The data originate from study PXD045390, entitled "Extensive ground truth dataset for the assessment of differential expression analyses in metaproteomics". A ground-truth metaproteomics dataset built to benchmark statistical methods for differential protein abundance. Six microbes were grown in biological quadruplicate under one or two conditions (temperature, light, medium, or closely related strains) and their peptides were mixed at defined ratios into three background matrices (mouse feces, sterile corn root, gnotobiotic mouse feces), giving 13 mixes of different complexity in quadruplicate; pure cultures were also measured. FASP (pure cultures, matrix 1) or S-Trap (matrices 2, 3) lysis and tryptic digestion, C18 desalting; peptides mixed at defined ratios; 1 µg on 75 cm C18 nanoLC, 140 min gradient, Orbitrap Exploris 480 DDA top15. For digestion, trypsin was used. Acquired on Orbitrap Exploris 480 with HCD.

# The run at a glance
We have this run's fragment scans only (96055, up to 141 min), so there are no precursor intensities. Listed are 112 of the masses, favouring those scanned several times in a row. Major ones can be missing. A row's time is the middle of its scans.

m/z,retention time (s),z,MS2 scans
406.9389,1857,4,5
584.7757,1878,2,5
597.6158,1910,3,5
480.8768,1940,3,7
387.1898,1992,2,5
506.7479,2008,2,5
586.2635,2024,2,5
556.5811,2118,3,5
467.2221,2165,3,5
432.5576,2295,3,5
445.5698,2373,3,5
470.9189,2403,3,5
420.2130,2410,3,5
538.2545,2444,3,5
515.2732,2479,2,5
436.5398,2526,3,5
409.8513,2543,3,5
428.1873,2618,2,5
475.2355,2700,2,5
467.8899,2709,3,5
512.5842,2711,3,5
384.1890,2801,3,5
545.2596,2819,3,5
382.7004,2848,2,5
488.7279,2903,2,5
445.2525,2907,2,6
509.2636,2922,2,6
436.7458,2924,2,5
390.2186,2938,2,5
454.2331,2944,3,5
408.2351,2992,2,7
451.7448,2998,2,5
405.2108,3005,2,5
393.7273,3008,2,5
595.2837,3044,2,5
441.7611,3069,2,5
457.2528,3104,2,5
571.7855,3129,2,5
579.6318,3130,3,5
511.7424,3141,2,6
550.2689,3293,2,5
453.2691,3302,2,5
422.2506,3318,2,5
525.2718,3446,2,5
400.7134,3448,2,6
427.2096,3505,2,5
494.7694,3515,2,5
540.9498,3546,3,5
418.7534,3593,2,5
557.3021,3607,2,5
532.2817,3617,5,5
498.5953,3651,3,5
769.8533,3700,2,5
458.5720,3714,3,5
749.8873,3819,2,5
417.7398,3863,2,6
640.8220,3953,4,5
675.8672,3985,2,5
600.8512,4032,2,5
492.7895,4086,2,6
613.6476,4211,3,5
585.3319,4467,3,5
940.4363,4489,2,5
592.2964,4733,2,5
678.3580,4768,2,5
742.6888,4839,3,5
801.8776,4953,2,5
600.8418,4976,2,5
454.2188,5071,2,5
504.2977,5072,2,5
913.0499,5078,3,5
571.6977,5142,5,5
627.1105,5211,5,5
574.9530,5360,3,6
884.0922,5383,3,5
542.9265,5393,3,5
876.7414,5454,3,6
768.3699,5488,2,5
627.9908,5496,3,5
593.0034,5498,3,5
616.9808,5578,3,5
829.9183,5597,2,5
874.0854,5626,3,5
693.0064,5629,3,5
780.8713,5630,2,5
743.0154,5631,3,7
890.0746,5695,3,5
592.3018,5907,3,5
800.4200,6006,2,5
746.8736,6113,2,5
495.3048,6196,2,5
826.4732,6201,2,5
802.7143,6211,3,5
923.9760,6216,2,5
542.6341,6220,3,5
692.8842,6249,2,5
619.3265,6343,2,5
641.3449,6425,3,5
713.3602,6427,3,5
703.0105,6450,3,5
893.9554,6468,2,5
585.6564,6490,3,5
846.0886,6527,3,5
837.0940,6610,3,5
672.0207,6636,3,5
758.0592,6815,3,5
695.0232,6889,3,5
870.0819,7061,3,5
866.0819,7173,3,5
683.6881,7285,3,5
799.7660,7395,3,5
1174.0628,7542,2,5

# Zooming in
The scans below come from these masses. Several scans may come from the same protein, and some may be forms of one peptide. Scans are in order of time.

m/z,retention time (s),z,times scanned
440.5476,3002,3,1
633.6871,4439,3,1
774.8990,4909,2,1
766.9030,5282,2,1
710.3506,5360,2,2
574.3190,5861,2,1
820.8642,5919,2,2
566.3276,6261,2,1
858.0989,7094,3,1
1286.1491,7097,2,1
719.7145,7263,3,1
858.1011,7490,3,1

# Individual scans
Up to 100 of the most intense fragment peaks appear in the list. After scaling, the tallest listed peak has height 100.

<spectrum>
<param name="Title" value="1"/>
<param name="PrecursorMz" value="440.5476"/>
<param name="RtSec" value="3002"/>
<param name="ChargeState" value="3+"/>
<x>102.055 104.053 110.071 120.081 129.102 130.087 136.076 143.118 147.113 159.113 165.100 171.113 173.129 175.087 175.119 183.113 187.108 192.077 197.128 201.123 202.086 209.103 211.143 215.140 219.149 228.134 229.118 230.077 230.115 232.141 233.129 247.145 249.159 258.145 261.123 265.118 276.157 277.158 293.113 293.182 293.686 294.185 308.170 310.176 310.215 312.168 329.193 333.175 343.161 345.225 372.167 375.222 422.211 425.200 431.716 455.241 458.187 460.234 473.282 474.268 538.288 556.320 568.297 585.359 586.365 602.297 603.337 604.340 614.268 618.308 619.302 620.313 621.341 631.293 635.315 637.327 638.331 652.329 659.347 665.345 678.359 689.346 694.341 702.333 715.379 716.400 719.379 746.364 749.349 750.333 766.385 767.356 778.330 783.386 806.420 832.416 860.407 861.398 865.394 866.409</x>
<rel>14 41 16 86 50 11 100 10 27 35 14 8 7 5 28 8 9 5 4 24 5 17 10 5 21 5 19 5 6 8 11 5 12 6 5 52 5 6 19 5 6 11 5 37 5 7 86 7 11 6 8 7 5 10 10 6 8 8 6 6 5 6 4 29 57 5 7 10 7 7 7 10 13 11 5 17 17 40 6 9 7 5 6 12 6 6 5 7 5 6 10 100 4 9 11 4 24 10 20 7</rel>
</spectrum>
What each peak is:
imm M	104.053
imm H	110.071
imm F	120.081
imm Y	136.076
y3(2+)	165.100
y1	175.119
a2	219.149
y2	232.141
b2	247.145
int(VAH)	308.170
y3-17	312.168
y3	329.193
y7-17(2+)	343.161
int(AHY)	372.167
b4	455.241
y4	460.234
y6-17	614.268
b5	618.308
y6	631.293
b6	689.346
y7	702.333
b7	746.364
a8	832.416
b8	860.407
y8	865.394
Possible identities:
1. FVAHYAGNMPGR	confident, 99%
Source protein: Phosphoglycolate phosphatase (gph, Q1MFT5, Rhizobium johnstonii)
Probably co-isolated: IDNLDYK (2+), giving y1 147.113, b2 229.118, y2 310.176, y3 425.200, y4 538.288, y5 652.329, y6 767.356

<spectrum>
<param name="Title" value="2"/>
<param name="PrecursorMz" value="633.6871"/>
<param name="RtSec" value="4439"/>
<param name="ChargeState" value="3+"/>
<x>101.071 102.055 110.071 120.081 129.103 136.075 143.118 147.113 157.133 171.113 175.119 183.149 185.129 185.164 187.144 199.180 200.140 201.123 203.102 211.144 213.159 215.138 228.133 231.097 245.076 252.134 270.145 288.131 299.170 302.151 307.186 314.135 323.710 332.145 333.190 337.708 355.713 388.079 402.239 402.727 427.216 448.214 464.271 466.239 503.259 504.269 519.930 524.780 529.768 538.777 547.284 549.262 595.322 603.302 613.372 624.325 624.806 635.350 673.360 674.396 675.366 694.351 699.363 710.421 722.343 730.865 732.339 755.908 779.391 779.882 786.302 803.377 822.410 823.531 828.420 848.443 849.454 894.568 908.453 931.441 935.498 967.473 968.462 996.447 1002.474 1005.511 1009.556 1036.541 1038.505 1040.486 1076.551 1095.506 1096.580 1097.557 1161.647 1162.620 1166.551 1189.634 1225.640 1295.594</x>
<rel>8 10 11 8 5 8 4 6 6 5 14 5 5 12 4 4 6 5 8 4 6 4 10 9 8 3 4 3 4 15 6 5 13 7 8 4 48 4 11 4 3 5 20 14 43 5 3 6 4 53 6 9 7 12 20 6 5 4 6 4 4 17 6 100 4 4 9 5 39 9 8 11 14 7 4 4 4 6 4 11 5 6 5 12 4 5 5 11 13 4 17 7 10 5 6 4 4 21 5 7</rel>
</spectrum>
What each peak is:
imm E	102.055
imm H	110.071
int(AL-28)	157.133
y1	175.119
int(PL-28)	183.149
int(AL)	185.129
int(LV-28)	185.164
int(PL)	211.144
int(LV)	213.159
y5(2+)	307.186
b6(2+)	337.708
y6(2+)	355.713
int(PLES)	427.216
b4	464.271
b9(2+)	503.259
b10-18(2+)	529.768
b10(2+)	538.777
b11(2+)	595.322
y5	613.372
y6	710.421
b9	1005.511
y9	1009.556
b10	1076.551
b11	1189.634
y11	1225.640
Possible identities:
1. LRGHPLESDALPPLVER	confident, 99%
Source protein: Phosphoglycolate phosphatase (gph, Q1MFT5, Rhizobium johnstonii)
Probably co-isolated: TETLQFVDTGR (2+), giving b2 231.097, b3 332.145, y3 333.190, y4 448.214, y5 547.284, y6 694.351, y7 822.410, y8 935.498, y9 1036.541

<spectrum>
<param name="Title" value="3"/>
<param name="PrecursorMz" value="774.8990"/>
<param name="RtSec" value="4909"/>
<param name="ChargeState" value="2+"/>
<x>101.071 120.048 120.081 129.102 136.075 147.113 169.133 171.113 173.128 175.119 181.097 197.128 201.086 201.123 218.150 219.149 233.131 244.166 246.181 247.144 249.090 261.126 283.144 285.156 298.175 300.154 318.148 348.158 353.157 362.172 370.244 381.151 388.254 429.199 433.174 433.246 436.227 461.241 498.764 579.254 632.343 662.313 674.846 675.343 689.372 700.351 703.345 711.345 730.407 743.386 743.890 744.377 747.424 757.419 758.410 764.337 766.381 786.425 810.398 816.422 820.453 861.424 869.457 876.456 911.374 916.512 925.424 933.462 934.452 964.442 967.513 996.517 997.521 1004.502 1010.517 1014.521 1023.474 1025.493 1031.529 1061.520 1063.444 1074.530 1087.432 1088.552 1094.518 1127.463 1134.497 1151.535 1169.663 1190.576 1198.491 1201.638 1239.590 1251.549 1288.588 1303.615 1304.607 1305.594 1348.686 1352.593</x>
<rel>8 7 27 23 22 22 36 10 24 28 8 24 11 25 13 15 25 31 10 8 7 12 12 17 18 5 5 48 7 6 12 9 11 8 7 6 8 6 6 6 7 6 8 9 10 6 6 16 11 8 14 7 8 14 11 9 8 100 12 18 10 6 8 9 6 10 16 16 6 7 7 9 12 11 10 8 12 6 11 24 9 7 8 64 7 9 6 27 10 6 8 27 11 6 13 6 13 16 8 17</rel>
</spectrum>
What each peak is:
y1-18	129.102
y1	147.113
a2	173.128
b2	201.123
y2	218.150
int(DIA)	300.154
int(M[Oxidation]IG)	318.148
b3	348.158
y4-18	370.244
y4	388.254
int(M[Oxidation]IGD)	433.174
a4	433.246
b4	461.241
y13(2+)	674.846
y13(2+)+i	675.343
y7	730.407
prec-17(2+)	766.381
y9	916.512
y10-17	1014.521
y10	1031.529
y11	1088.552
y12	1201.638
y13	1348.686
Possible identities:
1. TVM[Oxidation]IGDSVNDIAVAK	confident, 99%
Source protein: Phosphoglycolate phosphatase (gph, Q1MFT5, Rhizobium johnstonii)
Probably co-isolated: VFDQGAM[Oxidation]PGPVNFR (2+), giving y1 175.119, b2 247.144, b3 362.172, y3 436.227, y6 689.372, y7 786.425, y8 933.462, y9 1004.502, y10 1061.520, y12 1304.607

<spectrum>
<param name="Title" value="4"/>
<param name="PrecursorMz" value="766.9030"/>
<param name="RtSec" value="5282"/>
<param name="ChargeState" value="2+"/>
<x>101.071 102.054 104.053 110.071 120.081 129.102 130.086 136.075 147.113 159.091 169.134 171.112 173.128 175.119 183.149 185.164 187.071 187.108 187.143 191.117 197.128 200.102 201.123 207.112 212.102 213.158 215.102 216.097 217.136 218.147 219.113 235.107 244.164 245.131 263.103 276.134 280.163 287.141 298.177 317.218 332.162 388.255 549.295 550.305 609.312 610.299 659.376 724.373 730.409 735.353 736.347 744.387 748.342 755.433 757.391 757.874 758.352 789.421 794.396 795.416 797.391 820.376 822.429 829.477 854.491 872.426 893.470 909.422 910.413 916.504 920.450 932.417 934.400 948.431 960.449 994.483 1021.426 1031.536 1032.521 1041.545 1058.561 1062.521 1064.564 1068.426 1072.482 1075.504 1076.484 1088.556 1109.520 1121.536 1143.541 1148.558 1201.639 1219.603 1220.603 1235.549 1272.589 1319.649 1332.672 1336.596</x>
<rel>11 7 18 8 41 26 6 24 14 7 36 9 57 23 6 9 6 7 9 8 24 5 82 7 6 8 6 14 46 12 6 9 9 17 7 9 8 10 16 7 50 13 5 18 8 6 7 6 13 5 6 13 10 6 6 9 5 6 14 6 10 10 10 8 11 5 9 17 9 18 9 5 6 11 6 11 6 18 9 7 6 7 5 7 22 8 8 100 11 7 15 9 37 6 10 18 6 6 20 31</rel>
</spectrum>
Relative to scan 3, this peptide measures about 15.99 Da lighter. Recurring here: scan 3's y1, y2, y4, y7, y9, y10, y11 and y12. Moved by the same mass: scan 3's b3 to 332.162, y13 to 1332.672.
What each peak is:
imm M	104.053
y1-18	129.102
y1-17	130.086
y1	147.113
a2	173.128
b2	201.123
y2	218.147
y3	317.218
b3	332.162
y4	388.255
y7	730.409
y8	829.477
y9	916.504
y10	1031.536
y11	1088.556
y12	1201.639
y13	1332.672
Possible identities:
1. TVMIGDSVNDIAVAK	confident, 99%
Source protein: Phosphoglycolate phosphatase (gph, Q1MFT5, Rhizobium johnstonii)

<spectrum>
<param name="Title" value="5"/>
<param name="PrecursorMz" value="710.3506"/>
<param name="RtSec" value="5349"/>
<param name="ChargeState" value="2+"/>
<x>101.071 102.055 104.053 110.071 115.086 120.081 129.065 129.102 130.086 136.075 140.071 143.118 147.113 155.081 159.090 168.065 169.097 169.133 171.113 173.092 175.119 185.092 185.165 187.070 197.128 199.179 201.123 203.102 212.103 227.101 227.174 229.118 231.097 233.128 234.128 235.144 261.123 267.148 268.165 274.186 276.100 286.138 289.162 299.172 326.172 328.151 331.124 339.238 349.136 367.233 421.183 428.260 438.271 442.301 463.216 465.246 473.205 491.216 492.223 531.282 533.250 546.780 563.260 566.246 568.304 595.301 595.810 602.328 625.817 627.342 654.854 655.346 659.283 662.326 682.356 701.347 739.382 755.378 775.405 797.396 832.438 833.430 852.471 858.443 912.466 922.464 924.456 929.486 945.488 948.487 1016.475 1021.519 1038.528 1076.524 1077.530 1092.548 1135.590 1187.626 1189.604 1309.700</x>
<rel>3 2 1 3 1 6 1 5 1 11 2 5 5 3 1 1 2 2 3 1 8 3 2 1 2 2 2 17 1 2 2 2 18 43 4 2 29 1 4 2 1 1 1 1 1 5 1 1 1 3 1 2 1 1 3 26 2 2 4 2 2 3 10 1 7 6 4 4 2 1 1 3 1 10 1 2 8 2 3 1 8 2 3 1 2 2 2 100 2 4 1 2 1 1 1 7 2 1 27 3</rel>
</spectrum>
What each peak is:
imm E	102.055
imm M	104.053
imm Y	136.075
int(GL-28)	143.118
int(PG)	155.081
int(GL)	171.113
y1	175.119
a2	203.102
int(EP)	227.101
b2	231.097
int(PY-28)	233.128
int(PY)	261.123
int(PGL)	268.165
b3	328.151
int(PGLV)	367.233
y3	421.183
int(PGLVA)	438.271
a4	463.216
y9(2+)	465.246
b4-18	473.205
b4	491.216
y4	492.223
y10(2+)	546.780
y5	563.260
y11(2+)	595.301
y6	662.326
prec-18(2+)	701.347
y7	775.405
y8	832.438
y9-17	912.466
y9	929.486
y10	1092.548
y11	1189.604
Possible identities:
1. TEPYPGLVAAMDR	confident, 99%
Source protein: Phosphoglycolate phosphatase (gph, Q1MFT5, Rhizobium johnstonii)

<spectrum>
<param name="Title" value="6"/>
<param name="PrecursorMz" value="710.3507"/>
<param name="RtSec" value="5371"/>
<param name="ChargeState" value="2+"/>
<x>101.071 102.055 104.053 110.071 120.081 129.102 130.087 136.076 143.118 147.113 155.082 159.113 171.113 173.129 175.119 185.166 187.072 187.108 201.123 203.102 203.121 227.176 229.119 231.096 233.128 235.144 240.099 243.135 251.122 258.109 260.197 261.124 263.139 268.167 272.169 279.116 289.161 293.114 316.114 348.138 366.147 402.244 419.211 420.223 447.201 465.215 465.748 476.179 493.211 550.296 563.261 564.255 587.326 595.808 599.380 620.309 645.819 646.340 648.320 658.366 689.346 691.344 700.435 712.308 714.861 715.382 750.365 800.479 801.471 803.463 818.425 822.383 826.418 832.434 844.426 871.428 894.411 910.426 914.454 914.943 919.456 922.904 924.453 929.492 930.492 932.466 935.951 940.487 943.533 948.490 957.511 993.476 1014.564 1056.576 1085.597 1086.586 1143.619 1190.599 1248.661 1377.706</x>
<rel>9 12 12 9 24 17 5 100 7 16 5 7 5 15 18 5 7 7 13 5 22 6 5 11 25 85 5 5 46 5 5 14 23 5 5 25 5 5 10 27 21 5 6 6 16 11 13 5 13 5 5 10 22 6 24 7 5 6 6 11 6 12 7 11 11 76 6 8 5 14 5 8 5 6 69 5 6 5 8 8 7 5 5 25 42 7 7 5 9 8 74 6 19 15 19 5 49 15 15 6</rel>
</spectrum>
Same precursor as scan 5 and at about the same time. Shared peaks include that scan's b2, y1, y5, y8 and y9.
What each peak is:
imm E	102.055
imm M	104.053
imm Y	136.076
y1	175.119
a2	203.102
b2	231.096
y5	563.261
y8	832.434
y9	929.492
Possible identities:
1. TEPYPGLVAAMDR	probable, 90%
Source protein: Phosphoglycolate phosphatase (gph, Q1MFT5, Rhizobium johnstonii)

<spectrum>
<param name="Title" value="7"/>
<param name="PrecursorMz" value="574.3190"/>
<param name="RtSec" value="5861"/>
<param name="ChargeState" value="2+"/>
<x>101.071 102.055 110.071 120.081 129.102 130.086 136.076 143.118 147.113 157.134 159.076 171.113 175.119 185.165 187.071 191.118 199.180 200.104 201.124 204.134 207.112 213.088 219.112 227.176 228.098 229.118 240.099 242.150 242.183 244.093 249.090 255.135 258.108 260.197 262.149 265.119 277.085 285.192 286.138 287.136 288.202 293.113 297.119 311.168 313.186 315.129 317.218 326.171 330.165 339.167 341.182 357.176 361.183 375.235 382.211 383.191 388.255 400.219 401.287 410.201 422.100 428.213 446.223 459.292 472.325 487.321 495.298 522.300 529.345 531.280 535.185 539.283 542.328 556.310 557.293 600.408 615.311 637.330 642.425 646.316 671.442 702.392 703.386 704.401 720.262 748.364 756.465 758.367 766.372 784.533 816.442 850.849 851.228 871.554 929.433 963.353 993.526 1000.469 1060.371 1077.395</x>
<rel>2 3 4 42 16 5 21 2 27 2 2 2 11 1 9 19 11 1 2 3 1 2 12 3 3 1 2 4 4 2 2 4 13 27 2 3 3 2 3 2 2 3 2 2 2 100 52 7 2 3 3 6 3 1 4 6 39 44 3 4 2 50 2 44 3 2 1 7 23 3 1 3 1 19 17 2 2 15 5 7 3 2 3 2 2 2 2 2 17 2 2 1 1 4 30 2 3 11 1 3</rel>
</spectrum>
What each peak is:
imm E	102.055
y1-18	129.102
y1-17	130.086
y1	147.113
y2	204.134
b2-64	213.088
a2	249.090
b2	277.085
y3	317.218
y5	487.321
prec-64(2+)	542.328
y6	600.408
y7	671.442
y8	784.533
y9	871.554
Possible identities:
1. M[Oxidation]ESLALGLLGK	probable, 90%
Source protein: Phosphoglycolate phosphatase (gph, Q1MFT5, Rhizobium johnstonii)
Probably co-isolated: FAYEDFLSR (2+), giving y1 175.119, b2 219.112, y2 262.149, y3 375.235, y4 522.300, y5 637.330, y6 766.372, y7 929.433, y8 1000.469

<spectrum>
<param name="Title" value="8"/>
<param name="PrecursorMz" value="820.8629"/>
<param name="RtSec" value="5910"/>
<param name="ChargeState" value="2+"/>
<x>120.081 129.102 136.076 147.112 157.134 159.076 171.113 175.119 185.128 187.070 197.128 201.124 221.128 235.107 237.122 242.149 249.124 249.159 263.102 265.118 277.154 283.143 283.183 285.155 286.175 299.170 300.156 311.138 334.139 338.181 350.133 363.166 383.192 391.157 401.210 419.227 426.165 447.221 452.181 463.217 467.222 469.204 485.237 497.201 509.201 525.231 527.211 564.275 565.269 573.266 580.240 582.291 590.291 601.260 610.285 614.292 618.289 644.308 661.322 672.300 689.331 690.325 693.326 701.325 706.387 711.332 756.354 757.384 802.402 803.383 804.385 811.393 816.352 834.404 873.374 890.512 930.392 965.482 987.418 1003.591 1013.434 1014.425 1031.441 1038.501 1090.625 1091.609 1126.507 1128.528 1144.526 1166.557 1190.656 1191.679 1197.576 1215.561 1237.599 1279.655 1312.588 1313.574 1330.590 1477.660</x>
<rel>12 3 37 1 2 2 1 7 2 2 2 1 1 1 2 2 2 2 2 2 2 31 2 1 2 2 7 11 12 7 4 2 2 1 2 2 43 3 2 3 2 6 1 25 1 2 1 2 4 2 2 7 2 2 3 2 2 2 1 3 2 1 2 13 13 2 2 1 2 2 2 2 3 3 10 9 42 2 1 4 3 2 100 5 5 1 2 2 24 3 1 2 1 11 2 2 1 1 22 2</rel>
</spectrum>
What each peak is:
imm F	120.081
imm Y	136.076
int(AI-28)	157.134
int(TG)	159.076
y1	175.119
int(AI)	185.128
int(DA)	187.070
int(SF)	235.107
int(FD)	263.102
a2	283.143
int(AIT)	286.175
int(DAI)	300.156
b2	311.138
int(FDA)	334.139
y2	338.181
int(DSF)	350.133
b3	426.165
int(FDAI)	447.221
y3	467.222
a4	469.204
b4	497.201
int(SFEY)	527.211
a5	582.291
b5	610.285
y4	614.292
b6-18	693.326
y5	701.325
b6	711.332
y6	816.352
y7	873.374
y8	930.392
y9-18	1013.434
y9	1031.441
y10-18	1126.507
y10	1144.526
y11	1215.561
y12-18	1312.588
y12-17	1313.574
y12	1330.590
y13	1477.660
Possible identities:
1. YFDAITGGDSFEYR	confident, 99%
Source protein: Phosphoglycolate phosphatase (gph, Q1MFT5, Rhizobium johnstonii)
Probably co-isolated: FTSNTSLALPSAIYR (2+), giving b2 249.124, y6 706.387, y8 890.512, y9 1003.591, y10 1090.625, y11 1191.679

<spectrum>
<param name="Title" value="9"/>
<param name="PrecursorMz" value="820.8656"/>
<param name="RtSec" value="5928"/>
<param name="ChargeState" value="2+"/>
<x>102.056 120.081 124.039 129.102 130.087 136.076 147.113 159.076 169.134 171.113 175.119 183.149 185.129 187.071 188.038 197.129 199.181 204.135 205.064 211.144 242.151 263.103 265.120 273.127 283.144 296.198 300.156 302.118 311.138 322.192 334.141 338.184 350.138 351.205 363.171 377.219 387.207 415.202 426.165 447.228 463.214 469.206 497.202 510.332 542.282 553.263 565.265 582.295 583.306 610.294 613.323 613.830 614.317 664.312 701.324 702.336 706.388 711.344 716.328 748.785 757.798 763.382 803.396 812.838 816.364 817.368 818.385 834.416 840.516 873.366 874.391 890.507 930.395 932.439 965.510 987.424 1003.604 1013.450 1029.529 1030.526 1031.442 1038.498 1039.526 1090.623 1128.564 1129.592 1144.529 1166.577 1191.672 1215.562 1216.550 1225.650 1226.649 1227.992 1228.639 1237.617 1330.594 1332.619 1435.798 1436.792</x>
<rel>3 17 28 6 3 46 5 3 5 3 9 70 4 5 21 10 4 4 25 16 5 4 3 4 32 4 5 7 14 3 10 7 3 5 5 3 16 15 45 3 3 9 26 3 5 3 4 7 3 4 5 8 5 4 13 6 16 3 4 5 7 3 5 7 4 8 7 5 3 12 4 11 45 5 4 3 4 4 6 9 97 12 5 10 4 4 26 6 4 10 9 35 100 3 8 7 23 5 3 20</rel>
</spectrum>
The same precursor as scan 8 and at about the same time. Shared peaks include scan 8's y5, y6, y7, y8, y9, y10, y11 and y12.
What each peak is:
imm E	102.056
imm F	120.081
imm Y	136.076
y1	175.119
a2	283.144
int(DAI)	300.156
b2	311.138
int(FDA)	334.141
y2	338.184
b3	426.165
a4	469.206
b4	497.202
a5	582.295
b5	610.294
y5	701.324
b6	711.344
y6	816.364
y7	873.366
y8	930.395
y9-18	1013.450
y9	1031.442
y10	1144.529
y11	1215.562
y12	1330.594
Possible identities:
1. YFDAITGGDSFEYR	confident, 99%
Source protein: Phosphoglycolate phosphatase (gph, Q1MFT5, Rhizobium johnstonii)
Probably co-isolated: GM[Oxidation]PIPVVITYYQDK (2+), giving y1 147.113, b2 205.064, b3 302.118, b4 415.202, y4 553.263, y5 716.328, y6 817.368, y8 1029.529, y10 1225.650

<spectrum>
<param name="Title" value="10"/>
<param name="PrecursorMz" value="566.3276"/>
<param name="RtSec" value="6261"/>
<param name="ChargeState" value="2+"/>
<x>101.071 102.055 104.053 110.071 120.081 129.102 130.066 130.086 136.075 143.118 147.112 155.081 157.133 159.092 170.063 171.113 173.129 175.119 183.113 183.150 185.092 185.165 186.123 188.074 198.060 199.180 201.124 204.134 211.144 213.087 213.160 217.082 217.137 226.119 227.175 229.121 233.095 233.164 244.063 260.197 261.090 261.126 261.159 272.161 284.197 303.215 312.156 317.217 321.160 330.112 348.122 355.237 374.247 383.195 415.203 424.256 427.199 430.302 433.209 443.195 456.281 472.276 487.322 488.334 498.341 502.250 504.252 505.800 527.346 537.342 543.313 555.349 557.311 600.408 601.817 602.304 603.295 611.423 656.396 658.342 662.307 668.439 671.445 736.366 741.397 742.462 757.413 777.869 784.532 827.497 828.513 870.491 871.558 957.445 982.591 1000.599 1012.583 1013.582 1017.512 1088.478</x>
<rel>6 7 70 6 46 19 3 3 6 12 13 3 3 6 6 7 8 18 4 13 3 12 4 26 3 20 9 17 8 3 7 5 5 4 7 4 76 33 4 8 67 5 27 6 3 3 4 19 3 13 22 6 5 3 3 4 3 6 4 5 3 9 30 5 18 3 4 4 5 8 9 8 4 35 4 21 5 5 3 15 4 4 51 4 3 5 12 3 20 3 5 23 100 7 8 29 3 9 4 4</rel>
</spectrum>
Against scan 7, this peptide measures about 15.98 Da lighter. The peaks in common include scan 7's y1, y2, y3, y5, y6, y7, y8 and y9.
What each peak is:
imm E	102.055
imm M	104.053
y1-18	129.102
y1-17	130.086
int(LG-28)	143.118
y1	147.112
int(LG)	171.113
int(SL-28)	173.129
int(SL-18)	183.113
y2-18	186.123
int(LL-28)	199.180
int(SL)	201.124
y2	204.134
int(ES)	217.082
int(LL)	227.175
a2	233.095
b2	261.090
int(SLA)	272.161
int(LGL)	284.197
y3	317.217
b3-18	330.112
b3	348.122
int(LALG)	355.237
y4	430.302
b4-18	443.195
y5	487.322
y6	600.408
y7	671.445
y8	784.532
y9	871.558
y10-18	982.591
y10	1000.599
Possible identities:
1. MESLALGLLGK	confident, 99%
Source protein: Phosphoglycolate phosphatase (gph, Q1MFT5, Rhizobium johnstonii)
Probably co-isolated: RFPSNPEEMLPILR (3+), giving y1 175.119, y4 498.341, b5 602.304, y5 611.423, y6 742.462, b8 957.445, b9 1088.478

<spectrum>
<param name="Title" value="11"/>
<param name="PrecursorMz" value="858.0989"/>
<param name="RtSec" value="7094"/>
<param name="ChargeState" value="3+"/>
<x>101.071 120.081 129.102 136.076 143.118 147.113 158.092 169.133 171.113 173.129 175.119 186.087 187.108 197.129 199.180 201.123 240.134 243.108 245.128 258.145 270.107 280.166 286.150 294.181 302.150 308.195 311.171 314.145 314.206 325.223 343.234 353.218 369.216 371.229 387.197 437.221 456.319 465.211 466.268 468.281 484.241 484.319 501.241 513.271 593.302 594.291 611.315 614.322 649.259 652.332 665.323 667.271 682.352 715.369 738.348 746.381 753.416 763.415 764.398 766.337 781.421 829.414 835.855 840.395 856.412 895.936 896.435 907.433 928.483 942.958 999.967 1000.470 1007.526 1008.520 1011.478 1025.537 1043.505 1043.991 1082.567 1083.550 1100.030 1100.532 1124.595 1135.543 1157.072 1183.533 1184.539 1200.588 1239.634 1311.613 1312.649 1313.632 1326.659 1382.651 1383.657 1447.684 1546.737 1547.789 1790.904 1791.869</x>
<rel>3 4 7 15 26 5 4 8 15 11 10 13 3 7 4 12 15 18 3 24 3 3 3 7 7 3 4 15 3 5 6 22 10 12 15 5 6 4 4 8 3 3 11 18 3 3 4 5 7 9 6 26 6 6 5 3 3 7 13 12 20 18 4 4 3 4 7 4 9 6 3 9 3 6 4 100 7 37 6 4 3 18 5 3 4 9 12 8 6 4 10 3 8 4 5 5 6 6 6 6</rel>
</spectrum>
What each peak is:
imm F	120.081
imm Y	136.076
int(AV-28)	143.118
a2	158.092
int(VP-28)	169.133
int(AV)	171.113
int(SI-28)	173.129
y1	175.119
b2	186.087
int(VP)	197.129
int(SI)	201.123
b3	243.108
int(PF)	245.128
a4	286.150
int(PFG)	302.150
int(PVN)	311.171
b4	314.145
int(SIAV)	371.229
y3	387.197
int(PFGY)	465.211
int(PSIAV)	468.281
y4	501.241
y9(2+)	513.271
b7-18	593.302
b7-17	594.291
b7	611.315
y5	614.322
b8-17	665.323
int(PFGYSD)	667.271
b8	682.352
y6	715.369
b9-18	763.415
b9-17	764.398
b9	781.421
y7	829.414
y16(2+)	895.936
y16(2+)+i	896.435
y8	928.483
b11-18	1007.526
b11-17	1008.520
b11	1025.537
b12	1082.567
y10	1124.595
y11	1239.634
y12	1326.659
b15	1447.684
b16	1546.737
Possible identities:
1. NAGAPSIAVPFGYSDVPVNTLNPDR with an M+1 precursor	confident, 99%
Source protein: Phosphoglycolate phosphatase (gph, Q1MFT5, Rhizobium johnstonii)

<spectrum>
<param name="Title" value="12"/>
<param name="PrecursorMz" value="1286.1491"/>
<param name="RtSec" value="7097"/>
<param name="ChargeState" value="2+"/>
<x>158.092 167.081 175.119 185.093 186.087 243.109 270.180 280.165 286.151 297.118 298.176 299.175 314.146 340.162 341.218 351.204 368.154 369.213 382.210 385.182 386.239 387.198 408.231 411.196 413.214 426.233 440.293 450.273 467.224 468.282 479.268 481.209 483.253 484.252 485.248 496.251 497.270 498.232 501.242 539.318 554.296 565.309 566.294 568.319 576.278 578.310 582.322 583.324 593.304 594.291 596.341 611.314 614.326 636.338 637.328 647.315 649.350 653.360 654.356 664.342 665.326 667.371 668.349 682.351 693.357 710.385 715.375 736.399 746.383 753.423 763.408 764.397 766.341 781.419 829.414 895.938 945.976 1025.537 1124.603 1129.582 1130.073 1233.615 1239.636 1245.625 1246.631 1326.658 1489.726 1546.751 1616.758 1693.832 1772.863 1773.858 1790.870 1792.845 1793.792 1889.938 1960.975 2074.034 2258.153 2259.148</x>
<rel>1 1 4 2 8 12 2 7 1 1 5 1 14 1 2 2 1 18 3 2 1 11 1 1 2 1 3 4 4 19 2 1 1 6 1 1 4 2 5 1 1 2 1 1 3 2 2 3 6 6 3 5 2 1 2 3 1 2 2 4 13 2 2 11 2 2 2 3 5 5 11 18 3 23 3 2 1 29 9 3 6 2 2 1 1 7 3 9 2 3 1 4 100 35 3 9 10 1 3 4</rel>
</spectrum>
What each peak is:
a2	158.092
int(PS-18)	167.081
y1	175.119
int(PS)	185.093
b2	186.087
b3	243.109
int(PSI-18)	280.165
a4	286.151
b4-17	297.118
int(PSI)	298.176
b4	314.146
int(APSI)	369.213
y3	387.198
b5	411.196
int(TLNP)	426.233
int(PSIAV)	468.282
b6-17	481.209
b6	498.232
y4	501.242
a7	583.324
b7-18	593.304
b7-17	594.291
b7	611.314
y5	614.326
a8	654.356
b8-18	664.342
b8-17	665.326
b8	682.351
y6	715.375
a9	753.423
b9-18	763.408
b9-17	764.397
b9	781.419
y7	829.414
y16(2+)	895.938
b11	1025.537
y10	1124.603
y21(2+)	1129.582
y11	1239.636
b13	1245.625
b13+i	1246.631
y12	1326.658
y13	1489.726
b16	1546.751
y16-18	1772.863
y16-17	1773.858
y16	1790.870
y17	1889.938
y18	1960.975
y21	2258.153
y21+i	2259.148
Possible identities:
1. NAGAPSIAVPFGYSDVPVNTLNPDR	confident, 99%
Source protein: Phosphoglycolate phosphatase (gph, Q1MFT5, Rhizobium johnstonii)

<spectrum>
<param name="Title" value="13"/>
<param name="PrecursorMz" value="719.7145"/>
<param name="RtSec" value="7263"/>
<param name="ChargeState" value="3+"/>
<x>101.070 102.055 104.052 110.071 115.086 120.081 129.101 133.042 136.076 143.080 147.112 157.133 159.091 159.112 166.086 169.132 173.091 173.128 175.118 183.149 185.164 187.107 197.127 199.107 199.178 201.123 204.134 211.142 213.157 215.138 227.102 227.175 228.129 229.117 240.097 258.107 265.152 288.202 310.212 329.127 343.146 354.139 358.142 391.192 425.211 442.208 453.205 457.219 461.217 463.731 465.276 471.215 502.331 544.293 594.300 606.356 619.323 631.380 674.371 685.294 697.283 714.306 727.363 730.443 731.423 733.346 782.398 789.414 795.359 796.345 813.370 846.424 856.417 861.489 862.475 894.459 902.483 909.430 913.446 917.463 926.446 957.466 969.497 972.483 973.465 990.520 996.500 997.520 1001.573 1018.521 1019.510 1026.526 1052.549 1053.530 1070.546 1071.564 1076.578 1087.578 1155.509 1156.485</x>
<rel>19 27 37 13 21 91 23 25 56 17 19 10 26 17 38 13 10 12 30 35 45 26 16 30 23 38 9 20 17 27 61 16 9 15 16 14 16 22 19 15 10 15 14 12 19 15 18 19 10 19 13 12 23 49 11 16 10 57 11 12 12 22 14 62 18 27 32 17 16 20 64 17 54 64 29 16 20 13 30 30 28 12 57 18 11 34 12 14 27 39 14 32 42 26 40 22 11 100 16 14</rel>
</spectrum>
What each peak is:
imm E	102.055
imm M	104.052
imm H	110.071
imm F	120.081
y1	175.118
a2	199.178
b2	227.175
y2	288.202
b3-18	310.212
int(PEM)	358.142
b4	465.276
y4	502.331
y9(2+)	544.293
y5	631.380
y6	730.443
b7	856.417
y7	861.489
y16-17(2+)	957.466
b8	969.497
y8	990.520
b9	1070.546
y9	1087.578
Possible identities:
1. IITHFDELTPEMVETLLR	confident, 99%
Source protein: Phosphoglycolate phosphatase (gph, Q1MFT5, Rhizobium johnstonii)

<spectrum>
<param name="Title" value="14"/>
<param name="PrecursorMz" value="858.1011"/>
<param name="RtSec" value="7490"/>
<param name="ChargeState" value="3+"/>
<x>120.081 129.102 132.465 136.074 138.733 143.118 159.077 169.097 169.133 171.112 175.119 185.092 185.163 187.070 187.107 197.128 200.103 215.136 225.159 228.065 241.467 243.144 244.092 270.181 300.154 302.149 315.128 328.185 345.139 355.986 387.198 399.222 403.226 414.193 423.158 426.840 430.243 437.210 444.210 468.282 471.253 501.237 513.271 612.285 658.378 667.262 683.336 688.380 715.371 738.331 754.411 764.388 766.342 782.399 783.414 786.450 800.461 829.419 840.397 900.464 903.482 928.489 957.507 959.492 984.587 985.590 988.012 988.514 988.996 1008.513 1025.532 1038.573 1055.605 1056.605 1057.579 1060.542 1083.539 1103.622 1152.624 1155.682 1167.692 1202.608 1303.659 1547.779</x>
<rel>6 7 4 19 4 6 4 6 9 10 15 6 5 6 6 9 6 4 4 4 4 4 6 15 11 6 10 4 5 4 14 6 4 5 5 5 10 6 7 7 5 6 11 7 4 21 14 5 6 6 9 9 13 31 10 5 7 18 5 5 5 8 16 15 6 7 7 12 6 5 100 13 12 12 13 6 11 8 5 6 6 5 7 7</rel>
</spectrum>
Relative to scan 12, this peptide measures about 1.00 Da heavier. The peaks in common include scan 12's y1, y3, y4, y6 and y7. Shifted by that mass: that scan's b8 to 683.336, b9 to 782.399.
What each peak is:
imm F	120.081
imm Y	136.074
a2	159.077
y1	175.119
b2	187.070
int(AGA)	200.103
b3	244.092
int(PFG)	302.149
b4	315.128
y3	387.198
int(PSIAV)	468.282
y4	501.237
y9(2+)	513.271
b8	683.336
y6	715.371
a9	754.411
b9-18	764.388
b9	782.399
y7	829.419
y8	928.489
b11-18	1008.513
y9	1025.532
b12	1083.539
Possible identities:
1. N[Deamidated]AGAPSIAVPFGYSDVPVNTLNPDR	probable, 90%
Source protein: Phosphoglycolate phosphatase (gph, Q1MFT5, Rhizobium johnstonii)

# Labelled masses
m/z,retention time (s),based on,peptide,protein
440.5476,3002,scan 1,FVAHYAGNMPGR,gph
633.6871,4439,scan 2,LRGHPLESDALPPLVER,gph
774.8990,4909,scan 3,TVM[Oxidation]IGDSVNDIAVAK,gph
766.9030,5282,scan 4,TVMIGDSVNDIAVAK,gph
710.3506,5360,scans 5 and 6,TEPYPGLVAAMDR,gph
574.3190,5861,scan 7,M[Oxidation]ESLALGLLGK,gph
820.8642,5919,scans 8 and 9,YFDAITGGDSFEYR,gph
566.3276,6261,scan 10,MESLALGLLGK,gph
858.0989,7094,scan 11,NAGAPSIAVPFGYSDVPVNTLNPDR with an M+1 precursor,gph
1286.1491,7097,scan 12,NAGAPSIAVPFGYSDVPVNTLNPDR,gph
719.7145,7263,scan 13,IITHFDELTPEMVETLLR,gph
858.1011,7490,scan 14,N[Deamidated]AGAPSIAVPFGYSDVPVNTLNPDR,gph

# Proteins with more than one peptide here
- Scans 1, 2, 3, 4, 5, 6, 7, 8, 9, 10, 11, 12, 13 and 14: 8 peptides of Phosphoglycolate phosphatase (gph, Q1MFT5, Rhizobium johnstonii). These scans cover residues 67-108, 123-133, 139-152 and 173-230 of its 238 residues.